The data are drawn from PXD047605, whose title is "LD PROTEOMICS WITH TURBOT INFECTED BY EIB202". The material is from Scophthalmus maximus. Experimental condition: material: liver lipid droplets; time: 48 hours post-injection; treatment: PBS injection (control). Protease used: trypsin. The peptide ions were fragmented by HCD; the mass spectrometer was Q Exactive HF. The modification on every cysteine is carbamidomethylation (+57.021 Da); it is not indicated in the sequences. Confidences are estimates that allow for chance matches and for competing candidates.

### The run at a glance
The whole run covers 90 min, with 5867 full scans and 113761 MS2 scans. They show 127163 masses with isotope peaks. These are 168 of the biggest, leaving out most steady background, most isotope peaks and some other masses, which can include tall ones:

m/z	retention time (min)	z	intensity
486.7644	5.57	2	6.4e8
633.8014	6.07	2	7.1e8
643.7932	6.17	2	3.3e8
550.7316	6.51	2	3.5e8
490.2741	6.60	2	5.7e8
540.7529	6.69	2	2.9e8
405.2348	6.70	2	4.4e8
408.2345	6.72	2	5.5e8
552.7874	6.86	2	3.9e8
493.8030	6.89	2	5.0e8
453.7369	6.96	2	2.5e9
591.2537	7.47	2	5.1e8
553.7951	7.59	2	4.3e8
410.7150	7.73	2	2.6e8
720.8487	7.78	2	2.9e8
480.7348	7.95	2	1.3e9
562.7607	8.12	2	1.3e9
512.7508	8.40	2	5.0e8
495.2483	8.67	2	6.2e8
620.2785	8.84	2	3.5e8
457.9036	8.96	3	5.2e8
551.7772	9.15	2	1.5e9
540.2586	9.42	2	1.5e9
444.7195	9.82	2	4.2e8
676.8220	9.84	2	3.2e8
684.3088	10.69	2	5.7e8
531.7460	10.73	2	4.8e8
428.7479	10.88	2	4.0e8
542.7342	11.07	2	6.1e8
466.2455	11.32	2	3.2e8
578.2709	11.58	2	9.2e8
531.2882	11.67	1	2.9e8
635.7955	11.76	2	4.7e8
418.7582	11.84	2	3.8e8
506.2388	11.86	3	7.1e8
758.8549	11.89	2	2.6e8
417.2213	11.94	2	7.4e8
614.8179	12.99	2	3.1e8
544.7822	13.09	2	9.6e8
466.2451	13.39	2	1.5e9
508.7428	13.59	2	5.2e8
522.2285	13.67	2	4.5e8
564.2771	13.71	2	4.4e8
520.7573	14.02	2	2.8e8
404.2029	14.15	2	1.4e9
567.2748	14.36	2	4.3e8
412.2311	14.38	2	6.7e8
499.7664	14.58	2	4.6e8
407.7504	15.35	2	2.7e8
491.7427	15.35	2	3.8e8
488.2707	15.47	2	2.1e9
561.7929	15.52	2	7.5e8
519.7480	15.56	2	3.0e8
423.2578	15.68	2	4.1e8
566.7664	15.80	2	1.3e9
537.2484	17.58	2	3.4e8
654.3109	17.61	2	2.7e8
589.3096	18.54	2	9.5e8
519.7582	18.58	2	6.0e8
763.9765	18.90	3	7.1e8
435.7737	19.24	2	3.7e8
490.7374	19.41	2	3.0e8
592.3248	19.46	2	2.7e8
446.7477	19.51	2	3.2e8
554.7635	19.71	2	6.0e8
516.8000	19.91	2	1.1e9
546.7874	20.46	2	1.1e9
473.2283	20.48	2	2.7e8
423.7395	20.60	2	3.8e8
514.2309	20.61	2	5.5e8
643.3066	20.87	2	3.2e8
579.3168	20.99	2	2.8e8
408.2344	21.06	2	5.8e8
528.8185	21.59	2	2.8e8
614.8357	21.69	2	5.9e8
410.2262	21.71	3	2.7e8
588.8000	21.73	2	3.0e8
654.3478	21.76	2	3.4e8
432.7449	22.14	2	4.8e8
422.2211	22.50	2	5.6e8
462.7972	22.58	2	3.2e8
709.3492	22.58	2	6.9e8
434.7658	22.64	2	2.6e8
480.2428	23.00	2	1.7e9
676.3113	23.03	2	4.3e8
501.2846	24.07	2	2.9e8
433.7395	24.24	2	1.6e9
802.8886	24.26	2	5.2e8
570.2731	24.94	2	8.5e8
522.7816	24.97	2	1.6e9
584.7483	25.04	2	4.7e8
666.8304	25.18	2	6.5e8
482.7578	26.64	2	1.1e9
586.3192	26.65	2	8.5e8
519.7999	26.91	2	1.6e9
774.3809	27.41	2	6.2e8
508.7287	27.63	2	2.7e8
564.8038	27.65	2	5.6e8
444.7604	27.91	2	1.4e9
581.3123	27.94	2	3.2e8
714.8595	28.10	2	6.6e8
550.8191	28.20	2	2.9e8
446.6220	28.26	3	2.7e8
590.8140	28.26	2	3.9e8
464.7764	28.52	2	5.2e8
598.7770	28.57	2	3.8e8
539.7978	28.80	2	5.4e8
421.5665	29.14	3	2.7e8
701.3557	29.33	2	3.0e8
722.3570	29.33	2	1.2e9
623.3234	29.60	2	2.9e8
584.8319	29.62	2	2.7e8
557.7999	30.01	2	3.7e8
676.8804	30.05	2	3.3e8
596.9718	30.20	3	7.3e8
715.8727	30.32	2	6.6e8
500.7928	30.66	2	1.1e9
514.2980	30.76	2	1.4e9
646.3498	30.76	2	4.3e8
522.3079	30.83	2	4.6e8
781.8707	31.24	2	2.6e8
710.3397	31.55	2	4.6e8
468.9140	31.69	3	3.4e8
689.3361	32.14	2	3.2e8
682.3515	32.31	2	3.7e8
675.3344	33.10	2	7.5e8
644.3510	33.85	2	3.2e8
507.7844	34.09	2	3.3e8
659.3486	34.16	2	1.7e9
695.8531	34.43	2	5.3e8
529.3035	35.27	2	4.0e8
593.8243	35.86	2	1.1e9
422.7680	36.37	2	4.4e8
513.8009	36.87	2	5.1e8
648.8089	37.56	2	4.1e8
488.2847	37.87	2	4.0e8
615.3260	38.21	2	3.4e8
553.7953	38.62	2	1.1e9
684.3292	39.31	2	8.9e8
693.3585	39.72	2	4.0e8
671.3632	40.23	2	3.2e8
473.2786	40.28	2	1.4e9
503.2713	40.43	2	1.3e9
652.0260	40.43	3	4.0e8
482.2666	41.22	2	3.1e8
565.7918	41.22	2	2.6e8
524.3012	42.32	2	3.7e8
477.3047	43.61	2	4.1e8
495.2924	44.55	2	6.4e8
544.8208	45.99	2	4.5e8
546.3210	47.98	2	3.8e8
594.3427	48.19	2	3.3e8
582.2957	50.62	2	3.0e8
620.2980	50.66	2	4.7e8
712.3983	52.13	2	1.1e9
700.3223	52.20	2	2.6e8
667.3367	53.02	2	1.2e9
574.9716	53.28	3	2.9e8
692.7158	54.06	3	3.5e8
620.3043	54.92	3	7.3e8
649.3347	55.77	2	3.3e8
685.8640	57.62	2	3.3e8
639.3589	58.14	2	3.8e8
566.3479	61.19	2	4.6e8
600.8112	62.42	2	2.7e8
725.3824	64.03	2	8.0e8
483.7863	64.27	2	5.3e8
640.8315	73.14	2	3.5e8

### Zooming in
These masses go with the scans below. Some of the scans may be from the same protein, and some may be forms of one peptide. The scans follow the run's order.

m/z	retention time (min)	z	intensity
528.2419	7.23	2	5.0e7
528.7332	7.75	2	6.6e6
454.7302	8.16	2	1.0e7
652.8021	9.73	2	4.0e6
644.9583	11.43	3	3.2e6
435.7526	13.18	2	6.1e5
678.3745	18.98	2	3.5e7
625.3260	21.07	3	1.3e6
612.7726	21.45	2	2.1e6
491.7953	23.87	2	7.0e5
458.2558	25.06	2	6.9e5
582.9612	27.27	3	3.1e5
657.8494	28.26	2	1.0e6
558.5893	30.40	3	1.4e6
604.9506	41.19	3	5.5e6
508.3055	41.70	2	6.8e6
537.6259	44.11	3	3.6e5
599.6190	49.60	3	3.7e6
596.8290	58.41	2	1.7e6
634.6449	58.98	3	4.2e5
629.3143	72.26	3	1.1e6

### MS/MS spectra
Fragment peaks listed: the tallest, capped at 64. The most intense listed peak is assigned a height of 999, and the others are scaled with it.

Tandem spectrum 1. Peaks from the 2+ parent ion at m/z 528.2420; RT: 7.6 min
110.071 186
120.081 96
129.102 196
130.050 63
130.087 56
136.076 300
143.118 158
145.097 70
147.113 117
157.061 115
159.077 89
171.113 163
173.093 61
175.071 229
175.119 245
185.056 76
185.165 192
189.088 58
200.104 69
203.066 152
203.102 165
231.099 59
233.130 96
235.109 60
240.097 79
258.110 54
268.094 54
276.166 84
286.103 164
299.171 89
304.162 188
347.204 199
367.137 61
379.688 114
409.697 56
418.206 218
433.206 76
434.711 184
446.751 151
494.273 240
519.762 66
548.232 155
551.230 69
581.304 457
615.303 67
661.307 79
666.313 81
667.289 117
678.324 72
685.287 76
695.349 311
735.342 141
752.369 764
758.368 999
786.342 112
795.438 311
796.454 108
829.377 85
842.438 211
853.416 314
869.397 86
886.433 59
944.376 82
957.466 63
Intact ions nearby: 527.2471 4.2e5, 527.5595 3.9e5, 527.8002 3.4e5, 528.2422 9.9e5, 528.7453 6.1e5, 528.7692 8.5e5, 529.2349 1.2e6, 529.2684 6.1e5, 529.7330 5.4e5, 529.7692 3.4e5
Rank 1: DSTGNSFATR
Reliability: 99%
Protein: RNA-binding S4 domain-containing protein (F2P81_018163, A0A6A4S9X5)
What each peak is: 752.369 (y7+) | 581.304 (y5+) | 853.416 (y8+) | 695.349 (y6+) | 175.119 (y1+) | 494.273 (y4+) | 175.071 (a2+) | 418.206 (y8-H2O++) | 347.204 (y3+) | 286.103 (b3-H2O+) | 203.066 (b2+) | 735.342 (y7-NH3+) | 120.081 (imm F) | 276.166 (y2+) | 185.056 (b2-H2O+) | 678.324 (y6-NH3+)

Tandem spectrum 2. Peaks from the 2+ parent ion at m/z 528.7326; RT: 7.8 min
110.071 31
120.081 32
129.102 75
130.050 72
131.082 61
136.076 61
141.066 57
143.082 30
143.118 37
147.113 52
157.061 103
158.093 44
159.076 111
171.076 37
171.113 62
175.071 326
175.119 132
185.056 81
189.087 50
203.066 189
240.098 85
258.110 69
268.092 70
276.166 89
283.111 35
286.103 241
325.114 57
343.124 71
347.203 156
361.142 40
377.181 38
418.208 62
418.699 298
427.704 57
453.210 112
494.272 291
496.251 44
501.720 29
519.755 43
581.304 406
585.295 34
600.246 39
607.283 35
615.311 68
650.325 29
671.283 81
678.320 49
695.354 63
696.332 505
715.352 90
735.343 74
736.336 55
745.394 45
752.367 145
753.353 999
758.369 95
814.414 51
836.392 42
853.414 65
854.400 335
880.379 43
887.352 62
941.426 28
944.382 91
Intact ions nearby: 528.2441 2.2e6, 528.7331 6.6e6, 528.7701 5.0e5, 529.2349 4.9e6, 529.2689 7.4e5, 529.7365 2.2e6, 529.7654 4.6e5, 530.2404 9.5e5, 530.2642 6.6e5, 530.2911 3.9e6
Against scan 1, the neutral mass is about 0.98 Da heavier. Recurring here: scan 1's b2+, y1+, y2+, y3+, y4+ and y5+. Moved by the same mass: scan 1's y6+ to 696.332, y7+ to 753.353, y8+ to 854.400.
Rank 1: DSTGN[Deamidated]SFATR
Reliability: 99%
Protein: RNA-binding S4 domain-containing protein (F2P81_018163, A0A6A4S9X5)
What each peak is: 753.353 (y7+) | 696.332 (y6+) | 581.304 (y5+) | 854.400 (y8+) | 175.071 (a2+) | 418.699 (y8-H2O++) | 494.272 (y4+) | 286.103 (b3-H2O+) | 203.066 (b2+) | 347.203 (y3+) | 175.119 (y1+) | 159.076 (int. TG) | 276.166 (y2+) | 185.056 (b2-H2O+) | 735.343 (y7-H2O+) | 343.124 (b4-H2O+) | 131.082 (int. TG-CO) | 427.704 (y8++) | 141.066 (int. TG-H2O) | 189.087 (int. ST) | 678.320 (y6-H2O+) | 158.093 (y1-NH3+) | 836.392 (y8-H2O+) | 377.181 (y7++) | 171.076 (int. ST-H2O) | 120.081 (imm F) | 941.426 (y9+)

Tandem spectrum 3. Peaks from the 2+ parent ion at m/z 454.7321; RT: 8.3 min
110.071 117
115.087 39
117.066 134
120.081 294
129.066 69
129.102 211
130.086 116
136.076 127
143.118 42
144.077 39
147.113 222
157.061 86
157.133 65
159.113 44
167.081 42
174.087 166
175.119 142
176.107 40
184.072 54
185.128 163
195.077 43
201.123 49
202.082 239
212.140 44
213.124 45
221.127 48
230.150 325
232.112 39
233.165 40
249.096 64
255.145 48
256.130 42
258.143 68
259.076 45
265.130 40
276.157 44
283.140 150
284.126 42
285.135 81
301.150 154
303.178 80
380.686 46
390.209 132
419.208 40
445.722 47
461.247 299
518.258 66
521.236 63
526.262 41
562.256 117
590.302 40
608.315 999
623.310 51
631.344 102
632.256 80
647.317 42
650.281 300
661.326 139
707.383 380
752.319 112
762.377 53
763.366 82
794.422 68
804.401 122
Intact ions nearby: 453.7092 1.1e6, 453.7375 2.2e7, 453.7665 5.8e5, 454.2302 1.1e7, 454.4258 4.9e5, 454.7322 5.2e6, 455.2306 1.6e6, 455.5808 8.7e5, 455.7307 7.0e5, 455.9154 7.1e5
Rank 1: NSVFASQR
Reliability: 99%
Protein: Cingulin (LOC118308896, A0A8D3B3D5)
What each peak is: 608.315 (y5+) | 707.383 (y6+) | 461.247 (y4+) | 120.081 (imm F) | 202.082 (b2+) | 174.087 (a2+) | 301.150 (b3+) | 283.140 (b3-H2O+) | 175.119 (y1+) | 390.209 (y3+) | 303.178 (y2+) | 794.422 (y7+) | 184.072 (b2-H2O+) | 445.722 (precursor-H2O++) | 284.126 (b3-NH3+) | 590.302 (y5-H2O+)

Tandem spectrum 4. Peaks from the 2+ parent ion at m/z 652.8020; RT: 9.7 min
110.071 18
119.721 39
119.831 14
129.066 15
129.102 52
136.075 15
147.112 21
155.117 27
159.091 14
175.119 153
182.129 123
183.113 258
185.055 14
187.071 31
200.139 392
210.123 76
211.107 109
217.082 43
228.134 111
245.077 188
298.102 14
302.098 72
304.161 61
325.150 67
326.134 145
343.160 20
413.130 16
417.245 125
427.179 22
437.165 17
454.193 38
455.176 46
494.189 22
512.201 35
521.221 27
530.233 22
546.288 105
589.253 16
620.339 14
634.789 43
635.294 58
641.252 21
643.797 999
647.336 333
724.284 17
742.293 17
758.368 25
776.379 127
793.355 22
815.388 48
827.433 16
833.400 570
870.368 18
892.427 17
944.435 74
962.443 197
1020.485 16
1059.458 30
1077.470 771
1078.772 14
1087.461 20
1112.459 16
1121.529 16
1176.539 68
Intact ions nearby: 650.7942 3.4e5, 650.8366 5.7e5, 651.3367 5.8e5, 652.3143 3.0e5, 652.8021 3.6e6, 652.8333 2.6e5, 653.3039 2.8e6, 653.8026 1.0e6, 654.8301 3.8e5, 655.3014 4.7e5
Rank 1: QVDEGETELER
Reliability: 99%
Protein: Cingulin (LOC118308896, A0A8D3B3D5)
What each peak is: 643.797 (precursor-H2O++) | 1077.470 (y9+) | 833.400 (y7+) | 200.139 (a2+) | 647.336 (y5+) | 962.443 (y8+) | 245.077 (int. DE) | 175.119 (y1+) | 326.134 (b3-NH3+) | 776.379 (y6+) | 417.245 (y3+) | 228.134 (b2+) | 211.107 (b2-NH3+) | 546.288 (y4+) | 210.123 (b2-H2O+) | 944.435 (y8-H2O+) | 302.098 (int. DEG) | 1176.539 (y10+) | 325.150 (b3-H2O+) | 304.161 (y2+) | 815.388 (y7-H2O+) | 455.176 (b4-NH3+) | 217.082 (int. DE-CO) | 454.193 (b4-H2O+) | 512.201 (b5-NH3+) | 187.071 (int. EG) | 1059.458 (y9-H2O+) | 758.368 (y6-H2O+) | 530.233 (y9-H2O++) | 343.160 (b3+) | 742.293 (b7-NH3+)

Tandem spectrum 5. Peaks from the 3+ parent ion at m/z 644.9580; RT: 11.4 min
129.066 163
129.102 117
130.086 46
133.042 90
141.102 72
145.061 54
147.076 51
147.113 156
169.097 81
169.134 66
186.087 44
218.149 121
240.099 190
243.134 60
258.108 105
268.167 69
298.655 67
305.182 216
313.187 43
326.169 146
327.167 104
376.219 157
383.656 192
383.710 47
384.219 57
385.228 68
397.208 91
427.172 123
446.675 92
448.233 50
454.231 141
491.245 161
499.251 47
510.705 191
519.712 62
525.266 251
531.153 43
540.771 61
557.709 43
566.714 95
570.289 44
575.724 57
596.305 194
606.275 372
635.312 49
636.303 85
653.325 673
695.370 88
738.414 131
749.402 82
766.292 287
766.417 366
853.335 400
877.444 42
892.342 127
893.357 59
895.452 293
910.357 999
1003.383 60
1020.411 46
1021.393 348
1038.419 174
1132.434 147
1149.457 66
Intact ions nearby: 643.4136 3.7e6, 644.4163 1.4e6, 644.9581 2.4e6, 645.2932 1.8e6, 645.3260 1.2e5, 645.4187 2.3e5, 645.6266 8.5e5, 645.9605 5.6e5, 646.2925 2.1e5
Rank 1: unknown

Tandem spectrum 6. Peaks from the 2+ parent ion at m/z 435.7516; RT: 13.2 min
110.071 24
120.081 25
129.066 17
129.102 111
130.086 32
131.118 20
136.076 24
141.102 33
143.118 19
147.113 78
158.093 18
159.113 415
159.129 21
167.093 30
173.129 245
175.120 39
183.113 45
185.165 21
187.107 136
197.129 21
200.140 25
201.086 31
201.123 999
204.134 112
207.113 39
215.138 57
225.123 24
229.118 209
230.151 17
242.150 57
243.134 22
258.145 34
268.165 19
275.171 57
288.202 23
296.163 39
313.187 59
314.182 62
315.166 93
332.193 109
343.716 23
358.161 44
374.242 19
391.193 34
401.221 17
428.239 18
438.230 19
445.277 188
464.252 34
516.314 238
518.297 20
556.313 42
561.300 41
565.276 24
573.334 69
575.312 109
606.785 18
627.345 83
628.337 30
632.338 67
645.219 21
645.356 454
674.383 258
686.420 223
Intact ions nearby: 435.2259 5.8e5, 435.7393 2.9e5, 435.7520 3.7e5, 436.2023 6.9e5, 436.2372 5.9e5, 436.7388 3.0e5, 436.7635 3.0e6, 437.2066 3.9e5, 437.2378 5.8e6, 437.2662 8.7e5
Rank 1: no peptide assigned

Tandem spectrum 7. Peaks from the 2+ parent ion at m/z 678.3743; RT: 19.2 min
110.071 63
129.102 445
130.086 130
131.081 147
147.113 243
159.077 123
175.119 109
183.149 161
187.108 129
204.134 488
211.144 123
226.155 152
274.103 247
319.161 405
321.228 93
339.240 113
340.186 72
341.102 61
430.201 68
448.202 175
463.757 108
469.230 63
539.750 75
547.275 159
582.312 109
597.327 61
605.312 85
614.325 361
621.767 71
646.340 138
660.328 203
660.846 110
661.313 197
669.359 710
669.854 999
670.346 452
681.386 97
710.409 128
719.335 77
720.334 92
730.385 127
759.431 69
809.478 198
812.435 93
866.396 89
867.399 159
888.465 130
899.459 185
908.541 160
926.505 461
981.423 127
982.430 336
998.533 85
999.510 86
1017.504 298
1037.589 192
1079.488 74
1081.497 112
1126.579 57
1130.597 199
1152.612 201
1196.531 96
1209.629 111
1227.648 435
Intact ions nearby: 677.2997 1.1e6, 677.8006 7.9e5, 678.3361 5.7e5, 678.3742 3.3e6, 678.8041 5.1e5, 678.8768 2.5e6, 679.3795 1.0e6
Rank 1: not identified

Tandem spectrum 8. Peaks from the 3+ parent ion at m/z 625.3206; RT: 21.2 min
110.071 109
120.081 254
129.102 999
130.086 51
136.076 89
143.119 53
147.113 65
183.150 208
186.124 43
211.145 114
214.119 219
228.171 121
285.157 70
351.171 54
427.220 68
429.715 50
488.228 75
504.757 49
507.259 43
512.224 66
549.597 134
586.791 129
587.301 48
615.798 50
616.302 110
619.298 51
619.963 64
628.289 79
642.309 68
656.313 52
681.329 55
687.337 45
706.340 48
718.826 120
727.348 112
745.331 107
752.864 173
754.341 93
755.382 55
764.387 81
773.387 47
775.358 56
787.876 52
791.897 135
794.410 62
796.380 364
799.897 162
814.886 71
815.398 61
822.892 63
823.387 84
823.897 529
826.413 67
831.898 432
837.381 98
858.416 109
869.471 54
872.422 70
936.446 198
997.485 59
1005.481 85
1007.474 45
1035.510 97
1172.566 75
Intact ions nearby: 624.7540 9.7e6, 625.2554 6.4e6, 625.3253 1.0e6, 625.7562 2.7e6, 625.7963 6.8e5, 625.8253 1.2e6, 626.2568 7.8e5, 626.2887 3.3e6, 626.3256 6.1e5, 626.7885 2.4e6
Rank 1: KVPLTDNTFIEQHM[Oxidation]GK
Reliability: 99%
Protein: Gamma-aminobutyric acid receptor subunit rho-1 (F2P81_023718, A0A6A4RSS0)
What each peak is: 129.102 (y1-H2O+) | 823.897 (y14++) | 120.081 (imm F) | 791.897 (y14-CH4SO++) | 549.597 (y14+++) | 228.171 (b2+) | 718.826 (y12++) | 211.145 (b2-NH3+) | 110.071 (imm H) | 858.416 (y7+) | 745.331 (y6+) | 1005.481 (y8+) | 488.228 (y4+) | 814.886 (y14-H2O++) | 427.220 (int. PLTD) | 642.309 (int. PLTDNT) | 147.113 (y1+) | 681.329 (y6-CH4SO+) | 869.471 (b8+) | 351.171 (y3+) | 130.086 (y1-NH3+) | 429.715 (y7++) | 186.124 (y2-H2O+)
Likely co-fragmented peptide: GGVASGFQHVVTNDM[Oxidation]NVK, charge 3, m/z 625.97; its peaks: 214.119 (b3+) | 285.157 (b4+) | 507.259 (y4+) | 837.381 (y7+) | 936.446 (y8+) | 1035.510 (y9+) | 1172.566 (y10+)

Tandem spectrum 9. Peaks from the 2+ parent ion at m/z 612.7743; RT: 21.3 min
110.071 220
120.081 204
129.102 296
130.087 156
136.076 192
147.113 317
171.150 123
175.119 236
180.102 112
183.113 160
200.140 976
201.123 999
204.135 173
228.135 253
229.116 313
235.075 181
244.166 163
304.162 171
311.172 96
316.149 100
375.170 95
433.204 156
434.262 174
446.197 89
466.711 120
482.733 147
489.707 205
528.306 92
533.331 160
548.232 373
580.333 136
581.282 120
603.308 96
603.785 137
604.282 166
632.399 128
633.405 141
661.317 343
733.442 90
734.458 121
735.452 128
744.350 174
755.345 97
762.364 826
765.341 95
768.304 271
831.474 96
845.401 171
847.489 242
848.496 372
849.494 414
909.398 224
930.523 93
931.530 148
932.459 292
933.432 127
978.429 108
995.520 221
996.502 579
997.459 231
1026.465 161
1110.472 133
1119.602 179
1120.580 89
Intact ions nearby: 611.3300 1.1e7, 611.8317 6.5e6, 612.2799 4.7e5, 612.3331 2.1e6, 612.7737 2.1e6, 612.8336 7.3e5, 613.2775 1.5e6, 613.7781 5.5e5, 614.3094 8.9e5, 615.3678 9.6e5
Rank 1: DLSM[Oxidation]TLDEER
Reliability: 99%
Protein: Cingulin (LOC118308896, A0A8D3B3D5)
What each peak is: 201.123 (a2+) | 762.364 (y6+) | 548.232 (y4+) | 661.317 (y5+) | 229.116 (b2+) | 175.119 (y1+) | 909.398 (y7+) | 744.350 (y6-H2O+) | 304.162 (y2+) | 845.401 (y7-CH4SO+) | 433.204 (y3+) | 316.149 (b3+) | 446.197 (y7-H2O++)
Likely co-fragmented peptide: NLM[Oxidation]NTVVSTVK, charge 2, m/z 611.33; its peaks: 147.113 (y1+) | 228.135 (b2+) | 375.170 (b3+) | 434.262 (y4+) | 533.331 (y5+) | 632.399 (y6+) | 733.442 (y7+) | 847.489 (y8+)

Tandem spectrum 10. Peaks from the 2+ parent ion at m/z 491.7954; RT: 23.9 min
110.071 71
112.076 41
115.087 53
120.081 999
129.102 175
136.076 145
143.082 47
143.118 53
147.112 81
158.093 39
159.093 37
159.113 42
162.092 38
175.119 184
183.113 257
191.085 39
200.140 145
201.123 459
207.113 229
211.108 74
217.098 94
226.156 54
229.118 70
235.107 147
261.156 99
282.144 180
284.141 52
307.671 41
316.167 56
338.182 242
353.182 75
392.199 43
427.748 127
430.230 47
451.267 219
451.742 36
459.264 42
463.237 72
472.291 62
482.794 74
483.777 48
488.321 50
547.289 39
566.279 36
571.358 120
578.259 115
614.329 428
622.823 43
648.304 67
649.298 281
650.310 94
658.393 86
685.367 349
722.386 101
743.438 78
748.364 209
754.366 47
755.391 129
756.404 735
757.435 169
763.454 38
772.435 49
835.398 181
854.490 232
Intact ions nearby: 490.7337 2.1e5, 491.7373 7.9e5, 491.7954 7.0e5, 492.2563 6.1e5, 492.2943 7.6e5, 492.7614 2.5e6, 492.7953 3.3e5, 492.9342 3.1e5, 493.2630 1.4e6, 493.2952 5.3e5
Rank 1: KPWVSLPR
Reliability: 85%
Protein: RNA-binding S4 domain-containing protein (F2P81_018163, A0A6A4S9X5)
What each peak is: 854.490 (y7+) | 175.119 (y1+) | 757.435 (y6+) | 427.748 (y7++) | 571.358 (y5+) | 482.794 (precursor-H2O++) | 472.291 (y4+) | 226.156 (b2+) | 158.093 (y1-NH3+) | 159.093 (imm W)

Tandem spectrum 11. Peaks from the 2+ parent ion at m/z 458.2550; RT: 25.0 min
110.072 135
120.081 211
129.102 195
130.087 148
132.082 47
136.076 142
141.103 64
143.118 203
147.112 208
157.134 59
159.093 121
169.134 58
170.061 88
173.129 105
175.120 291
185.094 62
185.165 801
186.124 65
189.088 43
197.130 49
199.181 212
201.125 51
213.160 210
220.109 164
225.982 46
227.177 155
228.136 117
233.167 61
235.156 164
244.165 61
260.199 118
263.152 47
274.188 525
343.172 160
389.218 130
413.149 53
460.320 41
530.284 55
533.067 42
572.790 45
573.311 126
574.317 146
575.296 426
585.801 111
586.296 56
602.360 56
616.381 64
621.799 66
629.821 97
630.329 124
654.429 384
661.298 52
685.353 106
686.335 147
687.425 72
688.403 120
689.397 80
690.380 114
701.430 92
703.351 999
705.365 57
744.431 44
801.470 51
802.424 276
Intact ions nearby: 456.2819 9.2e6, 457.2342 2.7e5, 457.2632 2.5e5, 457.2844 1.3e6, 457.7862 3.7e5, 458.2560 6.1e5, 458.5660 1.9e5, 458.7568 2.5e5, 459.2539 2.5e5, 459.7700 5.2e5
Rank 1: IVQWDVR
Reliability: 98%
Protein: Pre-mRNA-processing factor 17 (cdc40, A0A8D3CEA5)
What each peak is: 703.351 (y5+) | 185.165 (a2+) | 274.188 (y2+) | 575.296 (y4+) | 175.120 (y1+) | 802.424 (y6+) | 213.160 (b2+) | 343.172 (y5-H2O++) | 686.335 (y5-NH3+) | 389.218 (y3+) | 159.093 (imm W) | 228.136 (int. VQ) | 685.353 (y5-H2O+)

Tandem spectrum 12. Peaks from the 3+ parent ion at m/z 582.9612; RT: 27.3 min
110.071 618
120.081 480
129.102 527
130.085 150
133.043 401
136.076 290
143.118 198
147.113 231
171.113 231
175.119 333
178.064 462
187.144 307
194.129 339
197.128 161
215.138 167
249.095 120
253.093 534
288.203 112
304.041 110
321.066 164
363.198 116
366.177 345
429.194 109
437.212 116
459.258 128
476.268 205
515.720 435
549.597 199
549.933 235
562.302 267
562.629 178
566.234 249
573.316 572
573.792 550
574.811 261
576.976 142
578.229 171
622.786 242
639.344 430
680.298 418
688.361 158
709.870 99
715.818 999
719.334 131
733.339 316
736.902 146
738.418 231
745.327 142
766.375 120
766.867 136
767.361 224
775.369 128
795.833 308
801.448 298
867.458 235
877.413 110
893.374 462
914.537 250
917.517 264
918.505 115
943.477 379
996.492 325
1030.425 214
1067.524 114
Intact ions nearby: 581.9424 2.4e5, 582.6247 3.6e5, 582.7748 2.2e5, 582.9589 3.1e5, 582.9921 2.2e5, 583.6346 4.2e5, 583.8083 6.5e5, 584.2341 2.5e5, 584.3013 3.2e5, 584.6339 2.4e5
Rank 1: VPLTDNTFIEQHM[Oxidation]GK via the M+1 peak
Reliability: 35%
Protein: Gamma-aminobutyric acid receptor subunit rho-1 (F2P81_023718, A0A6A4RSS0), if the peptide is right
What each peak is: 110.071 (imm H) | 129.102 (y1-H2O+) | 120.081 (imm F) | 549.933 (y14+++ isotope) | 147.113 (y1+) | 767.361 (y13-NH3++ isotope) | 549.597 (y14+++) | 197.128 (b2+) | 130.085 (y1-NH3+) | 745.327 (y6+) | 766.867 (y13-NH3++) | 775.369 (y13++) | 766.375 (y13-H2O++)

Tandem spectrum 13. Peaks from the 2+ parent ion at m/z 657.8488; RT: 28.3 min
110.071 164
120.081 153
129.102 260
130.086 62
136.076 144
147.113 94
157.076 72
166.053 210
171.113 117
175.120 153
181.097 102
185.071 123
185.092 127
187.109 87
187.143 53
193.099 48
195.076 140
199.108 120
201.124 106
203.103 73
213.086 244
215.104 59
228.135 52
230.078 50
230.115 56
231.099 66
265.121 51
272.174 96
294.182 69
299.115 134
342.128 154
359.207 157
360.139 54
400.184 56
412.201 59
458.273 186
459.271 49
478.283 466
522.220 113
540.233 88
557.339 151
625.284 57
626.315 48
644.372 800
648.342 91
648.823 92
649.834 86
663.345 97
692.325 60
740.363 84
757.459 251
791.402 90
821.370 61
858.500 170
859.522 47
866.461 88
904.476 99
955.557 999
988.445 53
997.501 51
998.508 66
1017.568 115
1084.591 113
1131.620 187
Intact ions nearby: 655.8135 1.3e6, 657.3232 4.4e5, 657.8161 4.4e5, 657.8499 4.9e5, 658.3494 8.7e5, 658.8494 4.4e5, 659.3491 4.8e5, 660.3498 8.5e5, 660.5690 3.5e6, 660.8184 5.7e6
Rank 1: ETEPTISVVSPR
Reliability: 99%
Protein: A kinase-anchoring proteins AKAP-5 and AKAP-12 calmodulin (CaM)-binding domain-containing protein (F2P81_024214, A0A6A4RYU9)
What each peak is: 955.557 (y9+) | 644.372 (y6+) | 478.283 (y9++) | 757.459 (y7+) | 213.086 (b2-H2O+) | 458.273 (y4+) | 858.500 (y8+) | 359.207 (y3+) | 342.128 (b3-H2O+) | 175.120 (y1+) | 557.339 (y5+) | 185.092 (int. SP) | 199.108 (int. PT) | 171.113 (int. PT-CO) | 1084.591 (y10+) | 201.124 (int. IS) | 181.097 (int. PT-H2O) | 272.174 (y2+) | 540.233 (b5-H2O+) | 187.109 (int. SV) | 203.103 (a2+) | 231.099 (b2+) | 360.139 (b3+)

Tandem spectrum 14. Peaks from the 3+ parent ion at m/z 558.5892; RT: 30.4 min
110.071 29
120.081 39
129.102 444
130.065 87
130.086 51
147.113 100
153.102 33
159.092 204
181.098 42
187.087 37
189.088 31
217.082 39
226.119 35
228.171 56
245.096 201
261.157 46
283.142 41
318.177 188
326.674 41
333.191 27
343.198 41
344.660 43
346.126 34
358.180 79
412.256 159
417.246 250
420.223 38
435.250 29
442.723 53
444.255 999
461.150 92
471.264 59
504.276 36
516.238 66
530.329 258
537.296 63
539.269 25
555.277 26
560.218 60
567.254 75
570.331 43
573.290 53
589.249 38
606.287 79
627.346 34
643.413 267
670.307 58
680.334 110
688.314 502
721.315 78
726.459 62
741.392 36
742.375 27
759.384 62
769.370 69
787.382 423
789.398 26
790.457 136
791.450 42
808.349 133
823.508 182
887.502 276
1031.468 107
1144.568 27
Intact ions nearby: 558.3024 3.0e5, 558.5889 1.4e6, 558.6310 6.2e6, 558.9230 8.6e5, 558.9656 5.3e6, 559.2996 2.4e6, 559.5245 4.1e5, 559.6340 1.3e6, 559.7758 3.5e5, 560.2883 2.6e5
Rank 1: no confident match
Part of the spectrum fits: VKDTEDVPM[Oxidation]ILVGNK, charge 3, m/z 558.63; its peaks: 147.113 (y1+) | 228.171 (b2+) | 261.157 (y2+) | 318.177 (y3+) | 343.198 (b3+) | 417.246 (y4+) | 530.329 (y5+) | 573.290 (b5+) | 643.413 (y6+) | 688.314 (b6+) | 787.382 (b7+) | 887.502 (y8+) | 1031.468 (b9+)

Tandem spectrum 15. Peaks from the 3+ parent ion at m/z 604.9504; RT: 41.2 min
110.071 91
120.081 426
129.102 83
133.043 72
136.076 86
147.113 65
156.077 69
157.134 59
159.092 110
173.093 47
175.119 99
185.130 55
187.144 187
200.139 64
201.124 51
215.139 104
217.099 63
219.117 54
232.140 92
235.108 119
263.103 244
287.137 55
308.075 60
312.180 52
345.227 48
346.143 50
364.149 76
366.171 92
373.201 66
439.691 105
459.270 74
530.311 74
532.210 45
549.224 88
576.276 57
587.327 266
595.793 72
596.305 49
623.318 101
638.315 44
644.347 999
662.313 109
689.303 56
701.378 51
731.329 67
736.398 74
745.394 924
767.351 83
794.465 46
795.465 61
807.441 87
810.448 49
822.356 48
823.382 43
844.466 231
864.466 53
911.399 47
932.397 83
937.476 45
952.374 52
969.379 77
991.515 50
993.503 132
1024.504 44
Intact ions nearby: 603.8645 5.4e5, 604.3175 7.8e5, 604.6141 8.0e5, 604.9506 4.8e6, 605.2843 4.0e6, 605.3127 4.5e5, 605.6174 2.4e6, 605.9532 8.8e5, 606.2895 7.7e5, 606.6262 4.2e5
Rank 1: FDTANLCM[Oxidation]VTGGANLGR
Reliability: 99%
Protein: RNA-binding S4 domain-containing protein (F2P81_018163, A0A6A4S9X5)
What each peak is: 644.347 (y7+) | 745.394 (y8+) | 120.081 (imm F) | 587.327 (y6+) | 263.103 (b2+) | 844.466 (y9+) | 235.108 (a2+) | 662.313 (b6+) | 175.119 (y1+) | 232.140 (y2+) | 549.224 (b5+) | 767.351 (y15-NH3++) | 969.379 (b8+) | 364.149 (b3+) | 459.270 (y4+) | 530.311 (y5+) | 133.043 (imm C(cam)) | 373.201 (y8++) | 308.075 (int. CM[Oxidation]) | 576.276 (y11++) | 287.137 (int. TAN) | 201.124 (int. VT) | 991.515 (y10+) | 346.143 (b3-H2O+) | 345.227 (y3+) | 822.356 (b7+) | 173.093 (int. TA) | 532.210 (b5-NH3+)

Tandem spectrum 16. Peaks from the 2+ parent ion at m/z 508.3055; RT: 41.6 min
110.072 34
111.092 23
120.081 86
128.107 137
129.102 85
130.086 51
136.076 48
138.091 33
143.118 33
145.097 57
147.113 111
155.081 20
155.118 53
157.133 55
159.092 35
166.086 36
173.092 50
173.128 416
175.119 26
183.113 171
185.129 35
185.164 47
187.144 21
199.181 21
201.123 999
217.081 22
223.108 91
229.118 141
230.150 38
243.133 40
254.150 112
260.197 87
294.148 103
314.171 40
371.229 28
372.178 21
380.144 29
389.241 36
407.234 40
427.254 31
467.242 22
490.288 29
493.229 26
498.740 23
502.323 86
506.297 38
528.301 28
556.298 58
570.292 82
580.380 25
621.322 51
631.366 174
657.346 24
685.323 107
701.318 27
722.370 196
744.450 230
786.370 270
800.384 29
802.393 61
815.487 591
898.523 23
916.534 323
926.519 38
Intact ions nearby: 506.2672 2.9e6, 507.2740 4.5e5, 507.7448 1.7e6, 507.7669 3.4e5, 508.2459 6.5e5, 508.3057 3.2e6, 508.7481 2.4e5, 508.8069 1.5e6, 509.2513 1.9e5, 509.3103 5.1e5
Rank 1: VTALELELK
Reliability: 99%
Protein: Cingulin (LOC118308896, A0A8D3B3D5)
What each peak is: 201.123 (b2+) | 815.487 (y7+) | 173.128 (a2+) | 916.534 (y8+) | 744.450 (y6+) | 631.366 (y5+) | 183.113 (b2-H2O+) | 254.150 (b3-H2O+) | 147.113 (y1+) | 260.197 (y2+) | 502.323 (y4+) | 129.102 (y1-H2O+) | 145.097 (int. TA-CO) | 157.133 (int. AL-CO) | 130.086 (y1-NH3+) | 173.092 (int. TA) | 314.171 (int. ALE) | 243.133 (int. LE) | 389.241 (y3+) | 185.129 (int. AL) | 427.254 (int. ALEL) | 371.229 (y3-H2O+) | 898.523 (y8-H2O+) | 372.178 (int. ELE) | 155.081 (int. TA-H2O)

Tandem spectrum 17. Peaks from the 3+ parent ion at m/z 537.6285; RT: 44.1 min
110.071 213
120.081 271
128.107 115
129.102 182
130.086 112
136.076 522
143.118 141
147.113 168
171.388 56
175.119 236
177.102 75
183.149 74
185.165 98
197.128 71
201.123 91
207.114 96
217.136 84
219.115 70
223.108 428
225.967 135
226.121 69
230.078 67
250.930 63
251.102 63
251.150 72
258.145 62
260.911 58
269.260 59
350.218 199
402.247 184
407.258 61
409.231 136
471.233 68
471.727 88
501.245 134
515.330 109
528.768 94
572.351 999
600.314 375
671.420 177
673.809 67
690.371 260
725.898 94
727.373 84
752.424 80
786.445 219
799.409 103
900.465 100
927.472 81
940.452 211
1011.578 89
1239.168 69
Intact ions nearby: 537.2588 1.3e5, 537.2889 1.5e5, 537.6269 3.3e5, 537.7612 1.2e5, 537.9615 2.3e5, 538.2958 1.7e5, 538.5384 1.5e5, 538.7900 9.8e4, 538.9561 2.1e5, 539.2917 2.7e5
Rank 1: SYLHVPQDVGINLR
Reliability: 99%
Protein: Pre-mRNA-processing factor 17 (cdc40, A0A8D3CEA5)
What each peak is: 572.351 (y5+) | 136.076 (imm Y) | 223.108 (a2+) | 600.314 (b5+) | 175.119 (y1+) | 786.445 (y7+) | 110.071 (imm H) | 940.452 (b8+) | 350.218 (int. LHV) | 402.247 (y3+) | 671.420 (y6+) | 501.245 (b4+) | 515.330 (y4+) | 251.150 (int. LH) | 197.128 (int. VP) | 226.121 (int. PQ) | 251.102 (b2+)

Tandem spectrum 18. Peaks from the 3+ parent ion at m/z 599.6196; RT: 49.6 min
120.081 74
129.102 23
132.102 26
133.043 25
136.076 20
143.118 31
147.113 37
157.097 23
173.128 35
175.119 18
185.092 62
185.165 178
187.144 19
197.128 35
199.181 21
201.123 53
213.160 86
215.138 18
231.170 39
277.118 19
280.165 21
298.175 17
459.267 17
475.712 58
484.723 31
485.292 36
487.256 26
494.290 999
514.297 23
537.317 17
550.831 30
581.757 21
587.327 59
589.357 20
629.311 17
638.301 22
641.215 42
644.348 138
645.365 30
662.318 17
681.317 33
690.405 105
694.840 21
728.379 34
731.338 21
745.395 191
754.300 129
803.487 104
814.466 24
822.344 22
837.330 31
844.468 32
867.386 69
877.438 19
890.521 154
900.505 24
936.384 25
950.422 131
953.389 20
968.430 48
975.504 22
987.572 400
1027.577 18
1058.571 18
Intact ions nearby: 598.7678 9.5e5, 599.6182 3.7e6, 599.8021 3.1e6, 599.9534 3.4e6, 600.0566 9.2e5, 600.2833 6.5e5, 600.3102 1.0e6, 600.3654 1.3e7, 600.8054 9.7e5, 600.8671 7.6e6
Relative to scan 15, this peptide measures about 15.99 Da lighter. Shared peaks include scan 15's b6+, b7+, y1+, y4+, y6+, y7+, y8+ and y9+. Moved by the same mass: scan 15's b8+ to 953.389, y10+ to 975.504.
Rank 1: FDTANLCMVTGGANLGR
Reliability: 99%
Protein: RNA-binding S4 domain-containing protein (F2P81_018163, A0A6A4S9X5)
What each peak is: 745.395 (y8+) | 644.348 (y7+) | 120.081 (imm F) | 587.327 (y6+) | 844.468 (y9+) | 133.043 (imm C(cam)) | 822.344 (b7+) | 975.504 (y10+) | 953.389 (b8+) | 175.119 (y1+) | 662.318 (b6+) | 459.267 (y4+)
Likely co-fragmented peptide: VLPSITTEVLK, charge 2, m/z 600.37; its peaks: 147.113 (y1+) | 213.160 (b2+) | 589.357 (y5+) | 690.405 (y6+) | 803.487 (y7+) | 890.521 (y8+) | 987.572 (y9+)

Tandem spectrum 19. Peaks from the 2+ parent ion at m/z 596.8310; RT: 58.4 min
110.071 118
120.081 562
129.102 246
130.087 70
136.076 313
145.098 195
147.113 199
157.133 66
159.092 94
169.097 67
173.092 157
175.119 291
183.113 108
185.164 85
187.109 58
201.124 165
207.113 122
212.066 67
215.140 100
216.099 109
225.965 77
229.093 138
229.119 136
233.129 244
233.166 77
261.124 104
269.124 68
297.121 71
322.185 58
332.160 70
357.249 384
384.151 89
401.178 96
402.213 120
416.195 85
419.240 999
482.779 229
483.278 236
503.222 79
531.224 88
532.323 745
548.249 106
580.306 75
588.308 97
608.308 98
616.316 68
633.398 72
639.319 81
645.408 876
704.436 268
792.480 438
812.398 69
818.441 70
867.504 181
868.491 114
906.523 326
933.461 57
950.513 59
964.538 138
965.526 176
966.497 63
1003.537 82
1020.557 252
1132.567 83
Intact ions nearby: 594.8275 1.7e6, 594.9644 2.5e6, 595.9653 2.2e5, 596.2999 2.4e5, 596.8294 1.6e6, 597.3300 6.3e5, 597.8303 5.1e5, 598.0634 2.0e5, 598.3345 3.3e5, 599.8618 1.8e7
Rank 1: ATNNFLLPFR
Reliability: 90%
Protein: Gamma-aminobutyric acid receptor subunit rho-1 (F2P81_023718, A0A6A4RSS0)
What each peak is: 419.240 (y3+) | 645.408 (y5+) | 532.323 (y4+) | 120.081 (imm F) | 792.480 (y6+) | 906.523 (y7+) | 175.119 (y1+) | 1020.557 (y8+) | 145.098 (a2+) | 173.092 (b2+) | 229.093 (int. NN) | 402.213 (y3-NH3+) | 216.099 (int. TN) | 548.249 (b5+) | 588.308 (precursor-NH3++) | 401.178 (b4+) | 384.151 (b4-NH3+) | 531.224 (b5-NH3+) | 1003.537 (y8-NH3+) | 269.124 (b3-H2O+) | 322.185 (y2+)

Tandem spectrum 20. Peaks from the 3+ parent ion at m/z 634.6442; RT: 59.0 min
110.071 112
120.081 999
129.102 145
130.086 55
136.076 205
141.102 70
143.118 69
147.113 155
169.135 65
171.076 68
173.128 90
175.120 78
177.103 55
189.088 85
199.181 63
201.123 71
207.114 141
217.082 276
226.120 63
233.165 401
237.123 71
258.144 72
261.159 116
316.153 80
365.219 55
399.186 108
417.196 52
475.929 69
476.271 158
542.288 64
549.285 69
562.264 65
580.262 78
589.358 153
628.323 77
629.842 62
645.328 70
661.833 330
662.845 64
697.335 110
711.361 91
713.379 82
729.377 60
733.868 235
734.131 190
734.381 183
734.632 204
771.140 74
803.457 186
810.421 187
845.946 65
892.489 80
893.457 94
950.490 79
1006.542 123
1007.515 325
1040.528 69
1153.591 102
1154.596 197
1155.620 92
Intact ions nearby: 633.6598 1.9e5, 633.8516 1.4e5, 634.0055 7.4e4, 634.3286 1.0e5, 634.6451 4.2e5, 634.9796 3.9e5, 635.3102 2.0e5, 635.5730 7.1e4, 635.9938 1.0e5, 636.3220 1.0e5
Rank 1: TDVTYPAGFM[Oxidation]DVISIEK
Reliability: 99%
Protein: RNA-binding S4 domain-containing protein (F2P81_018163, A0A6A4S9X5)
What each peak is: 120.081 (imm F) | 661.833 (y12++) | 217.082 (b2+) | 136.076 (imm Y) | 1154.596 (y10+) | 803.457 (y7+) | 476.271 (y4+) | 147.113 (y1+) | 589.358 (y5+) | 129.102 (y1-H2O+) | 399.186 (b4-H2O+) | 173.128 (int. VT-CO) | 189.088 (a2+) | 316.153 (b3+) | 950.490 (y8+) | 580.262 (b5+) | 258.144 (y2-H2O+) | 201.123 (int. VT) | 549.285 (y9++) | 226.120 (int. PAG) | 629.842 (y12-CH4SO++) | 130.086 (y1-NH3+) | 417.196 (b4+)

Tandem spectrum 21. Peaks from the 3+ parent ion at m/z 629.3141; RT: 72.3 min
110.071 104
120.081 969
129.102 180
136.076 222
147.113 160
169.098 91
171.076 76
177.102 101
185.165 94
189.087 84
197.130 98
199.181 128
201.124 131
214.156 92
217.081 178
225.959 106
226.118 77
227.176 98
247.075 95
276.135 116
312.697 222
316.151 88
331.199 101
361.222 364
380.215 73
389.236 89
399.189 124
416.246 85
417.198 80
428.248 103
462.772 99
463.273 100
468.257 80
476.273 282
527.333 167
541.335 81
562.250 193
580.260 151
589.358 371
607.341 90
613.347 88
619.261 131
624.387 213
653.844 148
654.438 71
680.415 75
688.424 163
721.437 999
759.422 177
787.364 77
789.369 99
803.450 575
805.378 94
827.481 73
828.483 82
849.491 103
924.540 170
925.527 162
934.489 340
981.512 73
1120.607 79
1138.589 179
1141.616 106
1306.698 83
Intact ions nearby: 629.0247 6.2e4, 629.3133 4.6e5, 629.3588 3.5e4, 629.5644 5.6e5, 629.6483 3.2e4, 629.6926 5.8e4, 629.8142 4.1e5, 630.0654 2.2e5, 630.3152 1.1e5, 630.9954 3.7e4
Against scan 20, the neutral mass is about 15.99 Da lighter. Recurring here: that scan's b2+, b3+, b4+, b5+, y1+, y4+, y5+ and y7+. Moved by the same mass, divided by the ion's charge: that scan's y8+ to 934.489, y10+ to 1138.589, y12++ to 653.844.
Rank 1: TDVTYPAGFMDVISIEK
Reliability: 99%
Protein: RNA-binding S4 domain-containing protein (F2P81_018163, A0A6A4S9X5)
What each peak is: 120.081 (imm F) | 803.450 (y7+) | 589.358 (y5+) | 934.489 (y8+) | 476.273 (y4+) | 136.076 (imm Y) | 562.250 (b5-H2O+) | 129.102 (y1-H2O+) | 1138.589 (y10+) | 217.081 (b2+) | 688.424 (y6+) | 147.113 (y1+) | 580.260 (b5+) | 653.844 (y12++) | 201.124 (int. VT) | 399.189 (b4-H2O+) | 276.135 (int. AGF) | 247.075 (int. MD) | 805.378 (b8+) | 169.098 (int. PA) | 389.236 (y3+) | 316.151 (b3+) | 189.087 (a2+) | 417.198 (b4+) | 787.364 (b8-H2O+) | 226.118 (int. PAG)

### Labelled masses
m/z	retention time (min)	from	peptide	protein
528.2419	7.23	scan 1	DSTGNSFATR	RNA-binding S4 domain-containing protein (A0A6A4S9X5)
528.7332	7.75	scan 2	DSTGN[Deamidated]SFATR	RNA-binding S4 domain-containing protein (A0A6A4S9X5)
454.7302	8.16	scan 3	NSVFASQR	Cingulin (A0A8D3B3D5)
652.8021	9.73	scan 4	QVDEGETELER	Cingulin (A0A8D3B3D5)
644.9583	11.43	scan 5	not assigned	-
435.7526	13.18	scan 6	not assigned	-
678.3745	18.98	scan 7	not assigned	-
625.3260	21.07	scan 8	KVPLTDNTFIEQHM[Oxidation]GK	Gamma-aminobutyric acid receptor subunit rho-1 (A0A6A4RSS0)
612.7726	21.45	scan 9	DLSM[Oxidation]TLDEER	Cingulin (A0A8D3B3D5)
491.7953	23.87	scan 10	KPWVSLPR	RNA-binding S4 domain-containing protein (A0A6A4S9X5)
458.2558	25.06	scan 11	IVQWDVR	cdc40
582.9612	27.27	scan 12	VPLTDNTFIEQHM[Oxidation]GK via the M+1 peak (only a guess)	Gamma-aminobutyric acid receptor subunit rho-1 (A0A6A4RSS0), if the peptide is right
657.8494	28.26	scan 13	ETEPTISVVSPR	A kinase-anchoring proteins AKAP-5 and AKAP-12 calmodulin (CaM)-binding domain-containing protein (A0A6A4RYU9)
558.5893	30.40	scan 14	not assigned	-
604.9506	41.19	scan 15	FDTANLCM[Oxidation]VTGGANLGR	RNA-binding S4 domain-containing protein (A0A6A4S9X5)
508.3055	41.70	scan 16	VTALELELK	Cingulin (A0A8D3B3D5)
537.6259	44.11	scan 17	SYLHVPQDVGINLR	cdc40
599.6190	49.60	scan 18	FDTANLCMVTGGANLGR	RNA-binding S4 domain-containing protein (A0A6A4S9X5)
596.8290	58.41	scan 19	ATNNFLLPFR	Gamma-aminobutyric acid receptor subunit rho-1 (A0A6A4RSS0)
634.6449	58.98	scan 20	TDVTYPAGFM[Oxidation]DVISIEK	RNA-binding S4 domain-containing protein (A0A6A4S9X5)
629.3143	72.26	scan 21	TDVTYPAGFMDVISIEK	RNA-binding S4 domain-containing protein (A0A6A4S9X5)

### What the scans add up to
- Scans 1, 2, 10, 15, 18, 20 and 21: 4 peptides of RNA-binding S4 domain-containing protein (F2P81_018163, A0A6A4S9X5). These scans cover residues 221-237, 318-334, 355-364 and 376-383 of its 406 residues.
- Scans 3, 4, 9 and 16: 4 peptides of Cingulin (LOC118308896, A0A8D3B3D5). These scans cover residues 1079-1086, 1094-1103, 1123-1133 and 1159-1167 of its 1211 residues.
- Scans 8 and 19: 2 peptides of Gamma-aminobutyric acid receptor subunit rho-1 (F2P81_023718, A0A6A4RSS0). These scans cover residues 656-671 and 693-702 of its 738 residues. Scan 12 may belong here too.
- Scans 11 and 17: 2 peptides of Pre-mRNA-processing factor 17 (cdc40, A0A8D3CEA5). These scans cover residues 270-283 and 417-423 of its 596 residues.